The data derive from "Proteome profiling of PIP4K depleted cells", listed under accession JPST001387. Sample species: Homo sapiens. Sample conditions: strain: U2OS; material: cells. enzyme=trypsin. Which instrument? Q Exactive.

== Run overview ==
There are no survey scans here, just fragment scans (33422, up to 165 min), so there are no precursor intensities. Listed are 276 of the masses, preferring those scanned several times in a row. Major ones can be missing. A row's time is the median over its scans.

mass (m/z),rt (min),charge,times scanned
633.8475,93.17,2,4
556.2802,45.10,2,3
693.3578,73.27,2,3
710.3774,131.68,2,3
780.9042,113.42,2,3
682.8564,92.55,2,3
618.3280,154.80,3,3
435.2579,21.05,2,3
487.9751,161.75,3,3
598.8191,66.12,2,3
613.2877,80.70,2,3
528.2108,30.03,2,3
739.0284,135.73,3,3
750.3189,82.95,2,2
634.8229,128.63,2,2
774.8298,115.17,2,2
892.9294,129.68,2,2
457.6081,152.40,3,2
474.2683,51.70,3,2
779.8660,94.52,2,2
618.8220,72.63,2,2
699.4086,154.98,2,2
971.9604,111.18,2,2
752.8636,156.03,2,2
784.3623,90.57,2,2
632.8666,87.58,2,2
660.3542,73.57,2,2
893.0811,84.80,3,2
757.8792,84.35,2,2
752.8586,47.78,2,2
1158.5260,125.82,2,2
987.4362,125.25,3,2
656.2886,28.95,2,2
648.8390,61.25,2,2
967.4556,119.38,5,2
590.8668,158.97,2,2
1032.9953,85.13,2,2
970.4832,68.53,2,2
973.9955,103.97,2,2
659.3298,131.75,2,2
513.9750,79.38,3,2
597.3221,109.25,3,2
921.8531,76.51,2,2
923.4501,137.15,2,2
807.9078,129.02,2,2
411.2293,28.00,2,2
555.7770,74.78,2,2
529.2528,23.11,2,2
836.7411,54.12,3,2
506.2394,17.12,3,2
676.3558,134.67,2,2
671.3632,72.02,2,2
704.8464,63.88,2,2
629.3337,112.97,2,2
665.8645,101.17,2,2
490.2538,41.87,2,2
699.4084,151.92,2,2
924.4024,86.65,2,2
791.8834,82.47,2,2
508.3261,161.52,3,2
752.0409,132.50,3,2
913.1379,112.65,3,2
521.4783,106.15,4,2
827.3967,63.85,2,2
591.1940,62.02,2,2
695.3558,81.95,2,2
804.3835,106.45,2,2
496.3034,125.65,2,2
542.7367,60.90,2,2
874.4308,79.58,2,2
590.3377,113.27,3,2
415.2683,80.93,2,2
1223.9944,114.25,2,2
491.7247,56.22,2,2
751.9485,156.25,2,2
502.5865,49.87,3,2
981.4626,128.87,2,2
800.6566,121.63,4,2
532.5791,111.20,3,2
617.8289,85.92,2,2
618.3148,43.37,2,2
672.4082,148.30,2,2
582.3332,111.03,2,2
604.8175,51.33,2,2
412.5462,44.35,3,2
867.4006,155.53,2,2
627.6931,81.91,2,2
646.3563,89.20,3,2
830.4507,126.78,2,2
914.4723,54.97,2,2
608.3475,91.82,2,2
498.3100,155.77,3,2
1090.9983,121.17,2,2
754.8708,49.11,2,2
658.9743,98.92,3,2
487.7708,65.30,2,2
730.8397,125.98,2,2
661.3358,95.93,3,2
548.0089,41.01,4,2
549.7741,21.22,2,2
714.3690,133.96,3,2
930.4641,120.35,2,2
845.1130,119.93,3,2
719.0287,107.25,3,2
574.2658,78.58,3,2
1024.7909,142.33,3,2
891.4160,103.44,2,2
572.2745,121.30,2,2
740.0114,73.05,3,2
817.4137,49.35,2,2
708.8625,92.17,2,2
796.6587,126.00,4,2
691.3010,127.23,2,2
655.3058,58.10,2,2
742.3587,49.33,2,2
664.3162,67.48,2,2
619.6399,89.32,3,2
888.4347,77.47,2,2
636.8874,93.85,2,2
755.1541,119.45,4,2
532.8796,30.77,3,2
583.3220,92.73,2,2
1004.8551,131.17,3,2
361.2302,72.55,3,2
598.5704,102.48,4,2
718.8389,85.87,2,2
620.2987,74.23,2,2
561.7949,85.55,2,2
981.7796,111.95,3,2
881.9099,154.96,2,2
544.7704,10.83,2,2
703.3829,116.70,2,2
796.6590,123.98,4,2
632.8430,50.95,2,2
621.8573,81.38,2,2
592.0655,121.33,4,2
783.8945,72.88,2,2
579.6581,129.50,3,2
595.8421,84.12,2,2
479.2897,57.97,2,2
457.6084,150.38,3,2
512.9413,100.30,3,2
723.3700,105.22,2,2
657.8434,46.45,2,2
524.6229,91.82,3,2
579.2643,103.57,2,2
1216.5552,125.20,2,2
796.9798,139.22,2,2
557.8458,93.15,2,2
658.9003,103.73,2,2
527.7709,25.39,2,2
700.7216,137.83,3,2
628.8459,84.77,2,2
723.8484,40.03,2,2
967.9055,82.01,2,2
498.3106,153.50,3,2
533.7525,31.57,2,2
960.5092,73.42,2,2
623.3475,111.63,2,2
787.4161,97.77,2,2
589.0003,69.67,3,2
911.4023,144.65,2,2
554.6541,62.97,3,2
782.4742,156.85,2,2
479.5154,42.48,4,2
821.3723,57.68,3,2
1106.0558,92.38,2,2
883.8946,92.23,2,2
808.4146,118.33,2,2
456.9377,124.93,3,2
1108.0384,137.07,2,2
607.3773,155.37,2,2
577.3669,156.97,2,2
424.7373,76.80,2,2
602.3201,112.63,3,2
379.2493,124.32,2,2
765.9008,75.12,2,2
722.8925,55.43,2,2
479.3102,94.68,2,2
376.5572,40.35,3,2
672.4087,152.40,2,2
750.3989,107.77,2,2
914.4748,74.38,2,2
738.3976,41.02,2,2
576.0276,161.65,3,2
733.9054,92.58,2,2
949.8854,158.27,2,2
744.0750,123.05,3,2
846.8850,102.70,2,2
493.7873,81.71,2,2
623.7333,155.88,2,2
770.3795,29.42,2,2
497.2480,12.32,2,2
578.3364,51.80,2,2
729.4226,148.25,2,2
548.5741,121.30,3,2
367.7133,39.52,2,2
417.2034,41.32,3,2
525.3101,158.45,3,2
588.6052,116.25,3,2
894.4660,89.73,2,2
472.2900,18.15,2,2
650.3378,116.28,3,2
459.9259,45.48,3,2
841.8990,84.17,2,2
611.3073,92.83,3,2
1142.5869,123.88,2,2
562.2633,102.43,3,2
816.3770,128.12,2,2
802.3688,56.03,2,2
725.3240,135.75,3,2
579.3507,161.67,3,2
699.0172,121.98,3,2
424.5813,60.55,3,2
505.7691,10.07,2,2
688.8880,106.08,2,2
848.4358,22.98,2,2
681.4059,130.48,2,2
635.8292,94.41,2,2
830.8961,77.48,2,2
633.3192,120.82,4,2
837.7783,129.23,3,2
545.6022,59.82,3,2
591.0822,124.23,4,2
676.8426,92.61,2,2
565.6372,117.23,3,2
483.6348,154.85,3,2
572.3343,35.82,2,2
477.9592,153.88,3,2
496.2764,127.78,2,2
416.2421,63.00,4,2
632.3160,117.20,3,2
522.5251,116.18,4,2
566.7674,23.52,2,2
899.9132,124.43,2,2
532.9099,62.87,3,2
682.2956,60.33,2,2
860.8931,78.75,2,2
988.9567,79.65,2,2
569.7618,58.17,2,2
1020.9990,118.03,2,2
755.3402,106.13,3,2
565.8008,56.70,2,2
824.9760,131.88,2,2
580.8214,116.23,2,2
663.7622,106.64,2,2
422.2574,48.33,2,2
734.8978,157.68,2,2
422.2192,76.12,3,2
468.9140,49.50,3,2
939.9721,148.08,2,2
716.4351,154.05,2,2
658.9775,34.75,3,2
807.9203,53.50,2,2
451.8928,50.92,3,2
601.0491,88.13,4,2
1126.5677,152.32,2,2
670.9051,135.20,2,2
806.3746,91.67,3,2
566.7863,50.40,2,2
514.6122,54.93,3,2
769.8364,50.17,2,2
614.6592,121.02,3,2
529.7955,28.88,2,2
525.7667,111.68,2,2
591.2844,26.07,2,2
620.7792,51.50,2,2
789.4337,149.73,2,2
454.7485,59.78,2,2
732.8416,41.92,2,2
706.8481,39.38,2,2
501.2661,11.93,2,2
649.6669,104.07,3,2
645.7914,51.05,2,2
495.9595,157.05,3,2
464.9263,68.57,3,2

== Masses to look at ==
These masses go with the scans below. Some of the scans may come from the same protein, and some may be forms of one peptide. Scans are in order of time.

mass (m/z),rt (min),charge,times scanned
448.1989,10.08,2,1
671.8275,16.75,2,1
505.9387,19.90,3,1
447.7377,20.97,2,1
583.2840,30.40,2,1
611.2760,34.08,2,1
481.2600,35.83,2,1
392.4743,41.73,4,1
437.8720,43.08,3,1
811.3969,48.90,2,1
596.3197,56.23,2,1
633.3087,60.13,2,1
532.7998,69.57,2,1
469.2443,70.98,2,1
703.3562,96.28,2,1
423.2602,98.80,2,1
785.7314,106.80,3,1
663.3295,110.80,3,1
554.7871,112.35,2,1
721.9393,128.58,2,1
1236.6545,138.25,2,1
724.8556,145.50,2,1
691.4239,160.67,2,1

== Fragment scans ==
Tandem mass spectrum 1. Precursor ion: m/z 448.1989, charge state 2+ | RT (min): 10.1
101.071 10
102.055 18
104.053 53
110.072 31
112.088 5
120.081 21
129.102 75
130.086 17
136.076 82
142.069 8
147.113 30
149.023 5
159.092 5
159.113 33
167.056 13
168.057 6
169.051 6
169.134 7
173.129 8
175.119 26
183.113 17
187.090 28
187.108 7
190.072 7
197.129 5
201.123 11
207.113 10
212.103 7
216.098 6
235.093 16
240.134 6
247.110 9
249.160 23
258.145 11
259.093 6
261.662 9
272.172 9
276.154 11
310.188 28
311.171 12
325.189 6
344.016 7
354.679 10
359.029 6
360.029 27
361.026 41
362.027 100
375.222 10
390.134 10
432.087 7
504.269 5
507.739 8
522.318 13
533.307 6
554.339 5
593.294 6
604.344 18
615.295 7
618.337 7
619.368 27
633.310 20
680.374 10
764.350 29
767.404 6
Peptide: MMEEVEK
ID confidence: near certain
Protein: DnaJ homolog subfamily C member 2 (DNAJC2, Q99543)
Fragment assignments:
- y1, 147.113
- y2, 276.154
- y3, 375.222
- y4, 504.269
- y5, 633.310
- y6, 764.350
- y1-H2O, 129.102
- y1-NH3, 130.086
- y2-H2O, 258.145
- y5-H2O, 615.295
- a2, 235.093
- immonium E, 102.055
- immonium M, 104.053

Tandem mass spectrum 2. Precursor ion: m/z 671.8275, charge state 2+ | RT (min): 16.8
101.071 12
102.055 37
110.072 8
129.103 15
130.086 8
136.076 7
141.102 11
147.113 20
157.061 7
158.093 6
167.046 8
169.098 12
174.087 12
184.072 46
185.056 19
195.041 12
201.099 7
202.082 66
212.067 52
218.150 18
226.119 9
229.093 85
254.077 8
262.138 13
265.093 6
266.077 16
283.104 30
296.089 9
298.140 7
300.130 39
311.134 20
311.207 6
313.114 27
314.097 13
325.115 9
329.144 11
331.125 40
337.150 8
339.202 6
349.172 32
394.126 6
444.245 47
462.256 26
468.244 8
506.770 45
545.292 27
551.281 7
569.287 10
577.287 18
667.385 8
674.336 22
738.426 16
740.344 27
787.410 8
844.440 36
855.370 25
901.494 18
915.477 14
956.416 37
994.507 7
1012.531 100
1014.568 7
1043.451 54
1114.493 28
Peptide: NSEPAGLETPEAK
ID confidence: near certain
Protein: Bifunctional glutamate/proline--tRNA ligase (EPRS1, P07814)
Fragment assignments:
- y1, 147.113
- y2, 218.150
- y4, 444.245
- y5, 545.292
- y6, 674.336
- y8, 844.440
- y9, 915.477
- y10, 1012.531
- y10 2+, 506.770
- b2, 202.082
- b3, 331.125
- y1-H2O, 129.103
- y1-NH3, 130.086
- b2-H2O, 184.072
- b2-NH3, 185.056
- b3-H2O, 313.114
- b3-NH3, 314.097
- a2, 174.087
- int PA-CO, 141.102
- int PA, 169.098
- int PAG, 226.119
- int EPA, 298.140
- int PAGL, 339.202
- int PAGLE, 468.244
- immonium E, 102.055
Likely co-fragmented peptide: NNASTDYDLSDK/2 at m/z 671.79, with b2 229.093, y2 262.138, b3 300.130, y3 349.172, y4 462.256, y5 577.287, y6 740.344, y7 855.370, y8 956.416, y9 1043.451, y10 1114.493

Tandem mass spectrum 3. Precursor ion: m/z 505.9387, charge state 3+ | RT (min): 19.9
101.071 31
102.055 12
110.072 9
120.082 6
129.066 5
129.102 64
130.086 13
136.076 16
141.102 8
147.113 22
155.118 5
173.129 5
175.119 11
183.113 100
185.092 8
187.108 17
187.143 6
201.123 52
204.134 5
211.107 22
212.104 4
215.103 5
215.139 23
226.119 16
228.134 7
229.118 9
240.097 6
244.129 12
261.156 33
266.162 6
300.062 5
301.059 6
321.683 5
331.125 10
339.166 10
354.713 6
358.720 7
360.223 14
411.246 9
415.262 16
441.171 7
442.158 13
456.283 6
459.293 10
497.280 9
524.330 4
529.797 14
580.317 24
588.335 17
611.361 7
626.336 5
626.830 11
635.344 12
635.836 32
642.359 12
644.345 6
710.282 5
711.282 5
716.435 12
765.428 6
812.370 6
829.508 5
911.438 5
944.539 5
Peptide: EVQTNDLKEVVNK
ID confidence: near certain
Protein: Small ribosomal subunit protein eS1 (RPS3A, P61247)
Fragment assignments:
- y1, 147.113
- y2, 261.156
- y3, 360.223
- y4, 459.293
- y5, 588.335
- y6, 716.435
- y6 2+, 358.720
- y7, 829.508
- y7 2+, 415.262
- y8, 944.539
- y9 2+, 529.797
- y10 2+, 580.317
- y11 2+, 644.345
- b2, 229.118
- y1-H2O, 129.102
- y1-NH3, 130.086
- y2-NH3, 244.129
- y11-H2O 2+, 635.344
- y11-NH3 2+, 635.836
- b2-H2O, 211.107
- b3-H2O, 339.166
- b8-NH3, 911.438
- a1, 102.055
- a2, 201.123
- int VQ, 228.134
- int TND, 331.125
- int KEVV, 456.283
- immonium Q, 101.071

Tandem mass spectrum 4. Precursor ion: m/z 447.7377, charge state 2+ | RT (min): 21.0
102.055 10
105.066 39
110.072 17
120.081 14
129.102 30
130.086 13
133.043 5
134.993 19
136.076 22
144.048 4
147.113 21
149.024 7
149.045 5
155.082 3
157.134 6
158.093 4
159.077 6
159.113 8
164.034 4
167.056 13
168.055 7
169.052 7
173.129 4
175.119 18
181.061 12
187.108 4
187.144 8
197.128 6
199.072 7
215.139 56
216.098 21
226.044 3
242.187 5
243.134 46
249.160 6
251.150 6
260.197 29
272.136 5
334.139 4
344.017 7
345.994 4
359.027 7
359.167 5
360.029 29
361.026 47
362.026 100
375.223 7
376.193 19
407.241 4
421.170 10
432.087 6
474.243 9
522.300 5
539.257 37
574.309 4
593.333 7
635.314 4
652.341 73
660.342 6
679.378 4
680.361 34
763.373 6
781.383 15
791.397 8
Peptide: LELYSNR
ID confidence: near certain
Protein: Transmembrane 9 superfamily member 4 (TM9SF4, Q92544)
Fragment assignments:
- y1, 175.119
- y3, 376.193
- y4, 539.257
- y5, 652.341
- y6, 781.383
- b2, 243.134
- y1-NH3, 158.093
- y2-NH3, 272.136
- y3-NH3, 359.167
- y5-NH3, 635.314
- y6-H2O, 763.373
- a2, 215.139
- immonium E, 102.055
- immonium Y, 136.076

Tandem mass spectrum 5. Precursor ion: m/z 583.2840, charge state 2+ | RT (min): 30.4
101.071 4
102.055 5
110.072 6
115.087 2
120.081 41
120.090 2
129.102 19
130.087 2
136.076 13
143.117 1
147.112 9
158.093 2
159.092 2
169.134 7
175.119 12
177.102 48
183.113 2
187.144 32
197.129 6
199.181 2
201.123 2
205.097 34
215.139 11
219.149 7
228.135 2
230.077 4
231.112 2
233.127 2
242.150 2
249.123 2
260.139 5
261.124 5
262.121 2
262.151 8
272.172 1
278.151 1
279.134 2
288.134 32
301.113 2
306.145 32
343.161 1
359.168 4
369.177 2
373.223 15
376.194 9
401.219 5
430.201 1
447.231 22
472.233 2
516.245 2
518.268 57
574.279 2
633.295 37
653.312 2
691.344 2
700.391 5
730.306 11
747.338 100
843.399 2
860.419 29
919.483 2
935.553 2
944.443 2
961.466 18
Peptide: GFTLNDAANSR
ID confidence: near certain
Protein: Leucine-rich PPR motif-containing protein, mitochondrial (LRPPRC, P42704)
Fragment assignments:
- y1, 175.119
- y2, 262.151
- y3, 376.194
- y4, 447.231
- y5, 518.268
- y6, 633.295
- y7, 747.338
- y8, 860.419
- y9, 961.466
- b2, 205.097
- b3, 306.145
- y1-NH3, 158.093
- y3-NH3, 359.168
- y4-NH3, 430.201
- y7-NH3, 730.306
- y8-NH3, 843.399
- y9-NH3, 944.443
- y9-H2O 2+, 472.233
- b3-H2O, 288.134
- b4-H2O, 401.219
- b5-NH3, 516.245
- a2, 177.102
- a3, 278.151
- precursor-H2O 2+, 574.279
- int TL-CO, 187.144
- int TL-H2O, 197.129
- int TL, 215.139
- int LN, 228.135
- int ND, 230.077
- int FT-H2O, 231.112
- int FT, 249.123
- int NDA, 301.113
- int LND, 343.161
- immonium F, 120.081

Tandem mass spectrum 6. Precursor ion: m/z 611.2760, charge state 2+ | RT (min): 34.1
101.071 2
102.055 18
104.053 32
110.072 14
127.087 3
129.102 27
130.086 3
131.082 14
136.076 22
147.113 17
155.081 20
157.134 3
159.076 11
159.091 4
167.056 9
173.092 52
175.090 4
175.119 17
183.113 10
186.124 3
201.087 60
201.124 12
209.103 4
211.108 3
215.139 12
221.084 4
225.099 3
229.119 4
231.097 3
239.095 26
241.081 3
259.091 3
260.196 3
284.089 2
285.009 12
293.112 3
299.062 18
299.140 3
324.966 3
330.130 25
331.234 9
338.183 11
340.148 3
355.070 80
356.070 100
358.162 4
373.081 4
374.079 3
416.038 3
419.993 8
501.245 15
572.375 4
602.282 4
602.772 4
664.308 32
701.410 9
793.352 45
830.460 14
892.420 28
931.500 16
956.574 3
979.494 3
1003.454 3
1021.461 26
Peptide: AEEVEYYYR
ID confidence: near certain
Protein: Kinesin light chain 2 (KLC2, Q9H0B6)
Fragment assignments:
- y1, 175.119
- y2, 338.183
- y3, 501.245
- y4, 664.308
- y5, 793.352
- y6, 892.420
- y7, 1021.461
- b2, 201.087
- b3, 330.130
- y7-H2O, 1003.454
- a2, 173.092
- int EEV-H2O, 340.148
- int EEV, 358.162
- immonium E, 102.055
- immonium Y, 136.076

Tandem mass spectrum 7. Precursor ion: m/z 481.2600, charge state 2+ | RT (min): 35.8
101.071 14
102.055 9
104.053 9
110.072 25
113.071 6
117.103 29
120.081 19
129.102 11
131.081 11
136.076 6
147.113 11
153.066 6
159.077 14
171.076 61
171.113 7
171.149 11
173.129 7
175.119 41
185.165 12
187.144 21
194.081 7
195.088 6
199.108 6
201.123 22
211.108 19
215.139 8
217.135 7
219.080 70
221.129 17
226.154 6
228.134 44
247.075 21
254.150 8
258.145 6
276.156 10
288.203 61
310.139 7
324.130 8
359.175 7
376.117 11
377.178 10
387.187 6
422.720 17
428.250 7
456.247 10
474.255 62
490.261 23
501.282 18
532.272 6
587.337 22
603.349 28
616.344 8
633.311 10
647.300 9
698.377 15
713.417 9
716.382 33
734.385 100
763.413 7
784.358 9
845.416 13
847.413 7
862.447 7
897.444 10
Peptide: VQMLLSDR
ID confidence: near certain
Protein: Pre-mRNA-processing-splicing factor 8 (PRPF8, Q6P2Q9)
Fragment assignments:
- y1, 175.119
- y3, 377.178
- y4, 490.261
- y5, 603.349
- y6, 734.385
- y7, 862.447
- b2, 228.134
- b3, 359.175
- y6-H2O, 716.382
- y7-NH3, 845.416
- y7-H2O 2+, 422.720
- b2-NH3, 211.108
- immonium Q, 101.071
- immonium M, 104.053
Likely co-fragmented peptide: TGTIVVEGHELHDEDIR/4 at m/z 480.74, with b2 159.077, y2 288.203, y4 532.272, y5 647.300, y6 784.358, y7 897.444

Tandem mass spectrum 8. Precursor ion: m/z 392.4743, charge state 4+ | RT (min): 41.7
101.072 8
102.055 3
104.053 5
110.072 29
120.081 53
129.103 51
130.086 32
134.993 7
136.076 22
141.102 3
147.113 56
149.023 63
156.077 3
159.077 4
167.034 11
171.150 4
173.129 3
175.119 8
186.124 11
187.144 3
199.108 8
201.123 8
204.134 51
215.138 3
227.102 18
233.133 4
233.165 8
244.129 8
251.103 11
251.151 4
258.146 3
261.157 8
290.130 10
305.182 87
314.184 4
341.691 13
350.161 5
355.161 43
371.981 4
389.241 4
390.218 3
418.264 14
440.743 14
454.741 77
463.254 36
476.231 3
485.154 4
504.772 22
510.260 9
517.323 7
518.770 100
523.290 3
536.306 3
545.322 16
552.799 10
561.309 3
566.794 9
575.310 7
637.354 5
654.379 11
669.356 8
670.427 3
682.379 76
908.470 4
Peptide: RQLFHPEQLITGK
ID confidence: toss-up
Runners-up: RQIFHPEQLITGK [toss-up]
The I/L forms fit the peaks equally well.
Protein: Tubulin alpha-1B chain (TUBA1B, P68363) (or a close relative)
Fragment assignments (top candidate):
- y1, 147.113
- y2, 204.134
- y3, 305.182
- y4, 418.264
- b4, 545.322
- b5, 682.379
- b5 2+, 341.691
- b6 2+, 390.218
- b7, 908.470
- b7 2+, 454.741
- b8 2+, 518.770
- b9 2+, 575.310
- y1-H2O, 129.103
- y1-NH3, 130.086
- y2-H2O, 186.124
- y4-NH3 2+, 201.123
- b8-NH3 2+, 510.260
- b9-NH3 2+, 566.794
- a4, 517.323
- a5, 654.379
- int TG, 159.077
- int IT-CO, 187.144
- int PE-CO, 199.108
- int IT, 215.138
- int PE, 227.102
- int LF-CO, 233.165
- int LF, 261.157
- int PEQ, 355.161
- immonium Q, 101.072
- immonium E, 102.055
- immonium H, 110.072
- immonium F, 120.081

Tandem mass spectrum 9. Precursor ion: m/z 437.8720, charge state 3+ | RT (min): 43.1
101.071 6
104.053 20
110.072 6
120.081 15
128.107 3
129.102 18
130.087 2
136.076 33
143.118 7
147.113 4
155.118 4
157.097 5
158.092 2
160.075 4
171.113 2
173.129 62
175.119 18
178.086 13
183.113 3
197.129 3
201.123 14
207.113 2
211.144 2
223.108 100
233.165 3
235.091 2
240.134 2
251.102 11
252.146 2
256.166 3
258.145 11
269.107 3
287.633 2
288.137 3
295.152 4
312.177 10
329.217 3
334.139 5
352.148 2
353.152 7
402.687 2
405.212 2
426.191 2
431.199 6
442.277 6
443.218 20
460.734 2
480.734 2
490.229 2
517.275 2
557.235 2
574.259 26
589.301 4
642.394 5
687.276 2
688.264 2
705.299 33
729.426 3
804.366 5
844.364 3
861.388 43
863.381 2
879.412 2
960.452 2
Peptide: SYTVGVMMMHR
ID confidence: near certain
Protein: Serpin H1 (SERPINH1, P50454)
Fragment assignments:
- y1, 175.119
- y2, 312.177
- y3, 443.218
- y4, 574.259
- y4 2+, 287.633
- y5, 705.299
- y5 2+, 353.152
- y6, 804.366
- y6 2+, 402.687
- y7, 861.388
- y7 2+, 431.199
- y8, 960.452
- y8 2+, 480.734
- b2, 251.102
- b3, 352.148
- y1-NH3, 158.092
- y2-NH3, 295.152
- y3-NH3, 426.191
- y4-NH3, 557.235
- y7-NH3, 844.364
- b3-H2O, 334.139
- b5-H2O, 490.229
- b6-H2O, 589.301
- a2, 223.108
- int VG-CO, 129.102
- int VG, 157.097
- int TV-CO, 173.129
- int TV-H2O, 183.113
- int TV, 201.123
- int TVG-H2O, 240.134
- int VGV, 256.166
- int TVG, 258.145
- int MH, 269.107
- int GVM, 288.137
- immonium M, 104.053
- immonium H, 110.072
- immonium Y, 136.076

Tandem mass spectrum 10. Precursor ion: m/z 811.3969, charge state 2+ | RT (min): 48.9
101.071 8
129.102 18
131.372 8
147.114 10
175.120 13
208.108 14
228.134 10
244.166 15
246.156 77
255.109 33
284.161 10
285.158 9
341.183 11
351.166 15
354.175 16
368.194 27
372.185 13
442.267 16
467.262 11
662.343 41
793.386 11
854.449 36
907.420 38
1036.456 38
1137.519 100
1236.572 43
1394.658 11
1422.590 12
Peptide: INGTVTENMSLTDAR
ID confidence: near certain
Protein: Tight junction protein 2 (TJP2, Q9UDY2)
Fragment assignments:
- y1, 175.120
- y2, 246.156
- y6, 662.343
- y7, 793.386
- y8, 907.420
- y9, 1036.456
- y10, 1137.519
- y11, 1236.572
- y13, 1394.658
- b2, 228.134
- b3, 285.158
- b4-H2O, 368.194
- b5-H2O, 467.262
- int NGTV, 372.185

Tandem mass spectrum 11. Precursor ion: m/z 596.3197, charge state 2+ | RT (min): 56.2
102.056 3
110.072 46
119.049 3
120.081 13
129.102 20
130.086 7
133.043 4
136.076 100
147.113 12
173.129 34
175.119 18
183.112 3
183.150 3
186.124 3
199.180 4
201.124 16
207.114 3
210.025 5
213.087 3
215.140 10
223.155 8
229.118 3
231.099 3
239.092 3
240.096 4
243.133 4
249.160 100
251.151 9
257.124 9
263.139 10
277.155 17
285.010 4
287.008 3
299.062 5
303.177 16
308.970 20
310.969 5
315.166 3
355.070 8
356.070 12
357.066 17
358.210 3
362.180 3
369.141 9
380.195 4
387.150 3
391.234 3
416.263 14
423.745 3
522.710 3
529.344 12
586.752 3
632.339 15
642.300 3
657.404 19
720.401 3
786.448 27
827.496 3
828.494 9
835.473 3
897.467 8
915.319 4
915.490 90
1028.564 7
Peptide: YIEEQLLQR
ID confidence: near certain
Protein: ADP-ribosylation factor-like protein 2-binding protein (ARL2BP, Q9Y2Y0)
Fragment assignments:
- y1, 175.119
- y2, 303.177
- y3, 416.263
- y4, 529.344
- y5, 657.404
- y6, 786.448
- y7, 915.490
- y8, 1028.564
- b2, 277.155
- a2, 249.160
- int IE-CO, 215.140
- int IE, 243.133
- int EEQ-H2O, 369.141
- int EEQ, 387.150
- immonium E, 102.056
- immonium Y, 136.076

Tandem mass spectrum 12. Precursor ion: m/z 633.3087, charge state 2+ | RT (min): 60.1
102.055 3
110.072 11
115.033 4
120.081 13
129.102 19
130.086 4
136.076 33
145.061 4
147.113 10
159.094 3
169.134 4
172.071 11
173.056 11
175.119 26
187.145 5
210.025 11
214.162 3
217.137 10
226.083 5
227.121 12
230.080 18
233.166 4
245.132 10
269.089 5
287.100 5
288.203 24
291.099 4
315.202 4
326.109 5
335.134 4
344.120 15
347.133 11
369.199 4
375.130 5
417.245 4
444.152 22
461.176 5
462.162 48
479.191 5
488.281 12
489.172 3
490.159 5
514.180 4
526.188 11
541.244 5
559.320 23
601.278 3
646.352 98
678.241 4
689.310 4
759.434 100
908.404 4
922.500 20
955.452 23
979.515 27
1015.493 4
Peptide: DGNGYISAAELR
ID confidence: near certain
Protein: Calmodulin-1 (CALM1, P0DP23)
Fragment assignments:
- y1, 175.119
- y2, 288.203
- y3, 417.245
- y4, 488.281
- y5, 559.320
- y6, 646.352
- y7, 759.434
- y8, 922.500
- y9, 979.515
- b2, 173.056
- b3, 287.100
- b4, 344.120
- b3-H2O, 269.089
- b4-H2O, 326.109
- b5-H2O, 489.172
- b5-NH3, 490.159
- a2, 145.061
- int GN, 172.071
- int NGY, 335.134
- immonium E, 102.055
- immonium Y, 136.076

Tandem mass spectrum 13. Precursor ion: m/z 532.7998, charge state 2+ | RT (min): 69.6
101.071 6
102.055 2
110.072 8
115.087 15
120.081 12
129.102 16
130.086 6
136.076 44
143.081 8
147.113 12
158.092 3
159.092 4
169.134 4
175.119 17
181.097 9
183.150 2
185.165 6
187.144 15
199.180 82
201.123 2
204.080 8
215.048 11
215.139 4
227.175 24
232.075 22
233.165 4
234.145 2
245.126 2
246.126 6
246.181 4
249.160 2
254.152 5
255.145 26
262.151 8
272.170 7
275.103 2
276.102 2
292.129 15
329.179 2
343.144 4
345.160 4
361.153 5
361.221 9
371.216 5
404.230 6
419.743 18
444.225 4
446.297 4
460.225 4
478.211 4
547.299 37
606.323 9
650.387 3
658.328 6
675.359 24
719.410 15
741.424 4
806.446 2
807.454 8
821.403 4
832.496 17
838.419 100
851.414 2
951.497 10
Peptide: LIYQWVSR
ID confidence: near certain
Protein: Vacuolar protein-sorting-associated protein 25 (VPS25, Q9BRG1)
Fragment assignments:
- y1, 175.119
- y2, 262.151
- y3, 361.221
- y4, 547.299
- y5, 675.359
- y6, 838.419
- y7, 951.497
- b2, 227.175
- y1-NH3, 158.092
- y2-NH3, 245.126
- y5-NH3, 658.328
- y5-H2O 2+, 329.179
- y6-NH3, 821.403
- a2, 199.180
- int YQ, 292.129
- int YQW, 478.211
- immonium Q, 101.071
- immonium Y, 136.076
- immonium W, 159.092

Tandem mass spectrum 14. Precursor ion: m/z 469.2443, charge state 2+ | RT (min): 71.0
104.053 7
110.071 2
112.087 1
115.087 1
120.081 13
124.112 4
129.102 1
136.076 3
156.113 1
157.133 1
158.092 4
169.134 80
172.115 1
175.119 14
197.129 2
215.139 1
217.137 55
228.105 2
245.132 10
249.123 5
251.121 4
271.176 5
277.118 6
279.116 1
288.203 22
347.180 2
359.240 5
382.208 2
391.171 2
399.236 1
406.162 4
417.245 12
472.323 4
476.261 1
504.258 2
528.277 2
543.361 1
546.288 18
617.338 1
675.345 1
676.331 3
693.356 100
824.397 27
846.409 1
Peptide: LMFEELR
ID confidence: near certain
Protein: RNA-splicing ligase RtcB homolog (RTCB, Q9Y3I0)
Fragment assignments:
- y1, 175.119
- y2, 288.203
- y3, 417.245
- y4, 546.288
- y5, 693.356
- y5 2+, 347.180
- y6, 824.397
- b2, 245.132
- y1-NH3, 158.092
- y2-NH3, 271.176
- y3-H2O, 399.236
- y4-H2O, 528.277
- y5-H2O, 675.345
- y5-NH3, 676.331
- a2, 217.137
- int FE-CO, 249.123
- int MF-CO, 251.121
- int FE, 277.118
- int MF, 279.116
- int FEE, 406.162
- immonium M, 104.053
- immonium R-NH3, 112.087
- immonium F, 120.081

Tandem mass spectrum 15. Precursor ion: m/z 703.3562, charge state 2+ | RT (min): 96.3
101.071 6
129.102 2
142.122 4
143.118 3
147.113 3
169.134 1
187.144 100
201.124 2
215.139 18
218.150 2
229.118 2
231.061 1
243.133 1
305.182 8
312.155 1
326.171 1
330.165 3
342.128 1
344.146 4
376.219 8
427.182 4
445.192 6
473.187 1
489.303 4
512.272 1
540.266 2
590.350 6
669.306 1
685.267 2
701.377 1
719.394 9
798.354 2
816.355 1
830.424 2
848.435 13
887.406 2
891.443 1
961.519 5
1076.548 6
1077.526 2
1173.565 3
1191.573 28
Peptide: TIDDLEETLASAK
ID confidence: near certain
Protein: Isoform 2 of Tropomyosin beta chain (TPM2, P07951-2) (or a close relative)
Fragment assignments:
- y1, 147.113
- y2, 218.150
- y3, 305.182
- y4, 376.219
- y5, 489.303
- y6, 590.350
- y7, 719.394
- y8, 848.435
- y9, 961.519
- y10, 1076.548
- y11, 1191.573
- b2, 215.139
- b3, 330.165
- b4, 445.192
- b7, 816.355
- y1-H2O, 129.102
- y2-NH3, 201.124
- y7-H2O, 701.377
- y8-H2O, 830.424
- y11-H2O, 1173.565
- b3-H2O, 312.155
- b4-H2O, 427.182
- b5-H2O, 540.266
- b6-H2O, 669.306
- b7-H2O, 798.354
- a2, 187.144
- int ID, 229.118
- int DD, 231.061
- int LE, 243.133
- int IDD, 344.146
- int DDLE, 473.187

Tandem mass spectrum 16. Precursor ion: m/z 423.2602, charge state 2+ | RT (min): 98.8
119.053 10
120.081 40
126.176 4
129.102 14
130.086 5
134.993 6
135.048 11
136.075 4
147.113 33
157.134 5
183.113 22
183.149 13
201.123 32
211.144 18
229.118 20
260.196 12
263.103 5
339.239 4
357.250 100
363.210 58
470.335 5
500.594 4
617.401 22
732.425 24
Peptide: LDFLPLK
ID confidence: near certain
Protein: AN1-type zinc finger protein 2B (ZFAND2B, Q8WV99)
Fragment assignments:
- y1, 147.113
- y2, 260.196
- y3, 357.250
- y4, 470.335
- y5, 617.401
- y6, 732.425
- b2, 229.118
- y1-H2O, 129.102
- y1-NH3, 130.086
- y3-H2O, 339.239
- a2, 201.123
- int LP-CO, 183.149
- int LP, 211.144
- int DF, 263.103
- immonium F, 120.081

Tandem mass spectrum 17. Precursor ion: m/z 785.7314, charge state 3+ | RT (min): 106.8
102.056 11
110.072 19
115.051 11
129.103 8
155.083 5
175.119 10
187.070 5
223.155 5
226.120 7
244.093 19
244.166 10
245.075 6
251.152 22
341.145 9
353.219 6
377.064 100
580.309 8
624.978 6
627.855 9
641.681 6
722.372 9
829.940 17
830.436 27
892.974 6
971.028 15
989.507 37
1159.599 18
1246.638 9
Peptide: GGEDGPAIAIDLSGINETNDLKR
ID confidence: very likely
Protein: Plastin-1 (PLS1, Q14651)
Fragment assignments:
- y1, 175.119
- y8, 989.507
- y10, 1159.599
- y10 2+, 580.309
- y11, 1246.638
- y15 2+, 829.940
- b2, 115.051
- b3, 244.093
- int GPA, 226.120
- int DGPA, 341.145
- int PAIA, 353.219
- immonium E, 102.056
- y15 2+ isotope, 830.436

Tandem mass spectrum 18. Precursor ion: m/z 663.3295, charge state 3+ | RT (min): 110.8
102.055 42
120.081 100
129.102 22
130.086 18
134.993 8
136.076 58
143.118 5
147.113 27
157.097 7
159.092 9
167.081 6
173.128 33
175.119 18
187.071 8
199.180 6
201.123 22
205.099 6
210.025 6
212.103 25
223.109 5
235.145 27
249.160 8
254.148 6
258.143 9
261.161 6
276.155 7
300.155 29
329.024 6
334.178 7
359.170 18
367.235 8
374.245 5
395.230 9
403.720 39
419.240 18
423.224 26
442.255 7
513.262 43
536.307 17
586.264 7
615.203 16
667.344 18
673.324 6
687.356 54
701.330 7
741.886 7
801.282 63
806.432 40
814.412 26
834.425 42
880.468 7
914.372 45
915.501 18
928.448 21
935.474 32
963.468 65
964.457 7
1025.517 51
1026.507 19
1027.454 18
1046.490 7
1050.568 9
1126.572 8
Peptide: YVRPGGGFEPNFMLFEK
ID confidence: near certain
Protein: Glutathione peroxidase 1 (GPX1, P07203)
Fragment assignments:
- y1, 147.113
- y2, 276.155
- y3, 423.224
- y4, 536.307
- y5, 667.344
- y5 2+, 334.178
- y6, 814.412
- y8, 1025.517
- y8 2+, 513.262
- b3, 419.240
- b7, 687.356
- b8, 834.425
- b9, 963.468
- y1-H2O, 129.102
- y1-NH3, 130.086
- y2-H2O, 258.143
- a2, 235.145
- a8, 806.432
- a9, 935.474
- int GF, 205.099
- int PN, 212.103
- int LF, 261.161
- int PNF, 359.170
- immonium E, 102.055
- immonium F, 120.081
- immonium Y, 136.076

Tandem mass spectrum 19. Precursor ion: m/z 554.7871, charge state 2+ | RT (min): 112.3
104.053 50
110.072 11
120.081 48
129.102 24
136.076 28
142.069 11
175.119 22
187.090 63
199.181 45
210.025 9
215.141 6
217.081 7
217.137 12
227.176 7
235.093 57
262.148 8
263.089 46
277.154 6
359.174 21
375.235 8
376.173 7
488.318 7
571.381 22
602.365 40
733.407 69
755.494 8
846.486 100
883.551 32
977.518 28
Peptide: MMLMNLISR
ID confidence: near certain
Protein: Protein SDA1 homolog (SDAD1, Q9NVU7)
Fragment assignments:
- y1, 175.119
- y2, 262.148
- y3, 375.235
- y4, 488.318
- y5, 602.365
- y6, 733.407
- y7, 846.486
- y8, 977.518
- b2, 263.089
- b3, 376.173
- a2, 235.093
- int LI-CO, 199.181
- int LI, 227.176
- int LMN, 359.174
- immonium M, 104.053

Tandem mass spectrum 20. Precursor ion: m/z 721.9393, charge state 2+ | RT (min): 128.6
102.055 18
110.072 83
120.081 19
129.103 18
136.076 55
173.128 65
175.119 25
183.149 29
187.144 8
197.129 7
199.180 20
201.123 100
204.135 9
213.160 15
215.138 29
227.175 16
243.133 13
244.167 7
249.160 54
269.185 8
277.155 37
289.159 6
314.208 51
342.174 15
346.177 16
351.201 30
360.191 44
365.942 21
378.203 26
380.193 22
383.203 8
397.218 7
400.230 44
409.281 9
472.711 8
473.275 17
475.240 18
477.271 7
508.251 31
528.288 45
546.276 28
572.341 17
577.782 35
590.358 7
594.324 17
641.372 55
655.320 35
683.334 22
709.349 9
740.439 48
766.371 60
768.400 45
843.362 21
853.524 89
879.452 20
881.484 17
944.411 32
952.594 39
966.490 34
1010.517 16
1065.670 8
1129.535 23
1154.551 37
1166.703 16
Peptide: LYTLVLVLQPQR
ID confidence: near certain
Protein: Oxidized purine nucleoside triphosphate hydrolase (NUDT1, P36639)
Fragment assignments:
- y1, 175.119
- y3, 400.230
- y4, 528.288
- y5, 641.372
- y6, 740.439
- y7, 853.524
- y8, 952.594
- y9, 1065.670
- b2, 277.155
- b3, 378.203
- b5, 590.358
- y3-NH3, 383.203
- b3-H2O, 360.191
- b4-H2O, 473.275
- b5-H2O, 572.341
- a2, 249.160
- int TLV, 314.208
- int YTLV, 477.271
- immonium Y, 136.076

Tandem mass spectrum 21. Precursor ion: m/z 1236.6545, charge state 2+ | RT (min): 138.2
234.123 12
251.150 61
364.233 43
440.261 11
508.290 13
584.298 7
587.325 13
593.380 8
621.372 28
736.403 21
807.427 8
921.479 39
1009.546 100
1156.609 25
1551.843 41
Peptide: LHLSGIDANPNALFPPVEFPAPR
ID confidence: near certain
Protein: Fatty acid synthase (FASN, P49327)
Fragment assignments:
- y4, 440.261
- y5, 587.325
- y9, 1009.546
- y10, 1156.609
- y14, 1551.843
- b2, 251.150
- b3, 364.233
- b5, 508.290
- b6, 621.372
- b7, 736.403
- b8, 807.427
- b9, 921.479
- a6, 593.380

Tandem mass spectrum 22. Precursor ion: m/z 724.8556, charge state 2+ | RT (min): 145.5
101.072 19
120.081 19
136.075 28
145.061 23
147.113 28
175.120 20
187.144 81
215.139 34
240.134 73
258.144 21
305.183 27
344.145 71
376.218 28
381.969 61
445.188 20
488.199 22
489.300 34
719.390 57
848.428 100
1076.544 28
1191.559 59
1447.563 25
Against scan 15, the neutral mass is about 43.00 Da heavier. Recurring here: scan 15's y1, y3, y4, y5, y7, y8, y10 and y11. Moved by the same mass: that scan's b2 to 258.144, b4 to 488.199.
Peptide: [Carbamyl]-TIDDLEETLASAK
ID confidence: very likely
Protein: Isoform 2 of Tropomyosin beta chain (TPM2, P07951-2) (or a close relative)
Fragment assignments:
- y1, 147.113
- y3, 305.183
- y4, 376.218
- y5, 489.300
- y7, 719.390
- y8, 848.428
- y10, 1076.544
- y11, 1191.559
- b1, 145.061
- b2, 258.144
- b4, 488.199
- b2-H2O, 240.134
- int TL-CO, 187.144
- int TL, 215.139
- int IDD, 344.145

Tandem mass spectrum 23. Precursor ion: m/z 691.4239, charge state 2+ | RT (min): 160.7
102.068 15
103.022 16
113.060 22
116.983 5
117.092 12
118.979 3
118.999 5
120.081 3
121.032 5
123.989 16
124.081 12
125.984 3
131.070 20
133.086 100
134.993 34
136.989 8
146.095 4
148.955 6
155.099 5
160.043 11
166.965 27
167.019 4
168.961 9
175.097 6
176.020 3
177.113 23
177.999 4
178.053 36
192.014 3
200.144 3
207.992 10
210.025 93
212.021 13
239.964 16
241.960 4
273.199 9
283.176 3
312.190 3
Peptide: no reliable match

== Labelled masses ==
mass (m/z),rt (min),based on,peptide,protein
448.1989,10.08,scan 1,MMEEVEK,DNAJC2
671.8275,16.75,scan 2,NSEPAGLETPEAK,EPRS1
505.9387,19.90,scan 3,EVQTNDLKEVVNK,RPS3A
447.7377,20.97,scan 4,LELYSNR,TM9SF4
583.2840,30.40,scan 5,GFTLNDAANSR,LRPPRC
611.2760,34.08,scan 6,AEEVEYYYR,KLC2
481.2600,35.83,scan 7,VQMLLSDR,PRPF8
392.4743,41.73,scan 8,RQLFHPEQLITGK (I or L uncertain),TUBA1B (or a close relative)
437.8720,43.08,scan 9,SYTVGVMMMHR,SERPINH1
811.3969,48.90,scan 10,INGTVTENMSLTDAR,TJP2
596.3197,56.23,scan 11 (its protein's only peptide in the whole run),YIEEQLLQR,ARL2BP (rests on one peptide)
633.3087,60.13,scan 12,DGNGYISAAELR,CALM1
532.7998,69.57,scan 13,LIYQWVSR,VPS25
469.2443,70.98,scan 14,LMFEELR,RTCB
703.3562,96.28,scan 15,TIDDLEETLASAK,TPM2 (or a close relative)
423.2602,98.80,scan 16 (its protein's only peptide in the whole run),LDFLPLK,ZFAND2B (rests on one peptide)
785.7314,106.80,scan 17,GGEDGPAIAIDLSGINETNDLKR,PLS1
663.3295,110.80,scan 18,YVRPGGGFEPNFMLFEK,GPX1
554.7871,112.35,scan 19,MMLMNLISR,SDAD1
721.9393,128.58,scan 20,LYTLVLVLQPQR,NUDT1
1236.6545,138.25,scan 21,LHLSGIDANPNALFPPVEFPAPR,FASN
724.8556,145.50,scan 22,[Carbamyl]-TIDDLEETLASAK,TPM2 (or a close relative)
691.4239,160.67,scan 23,unassigned,-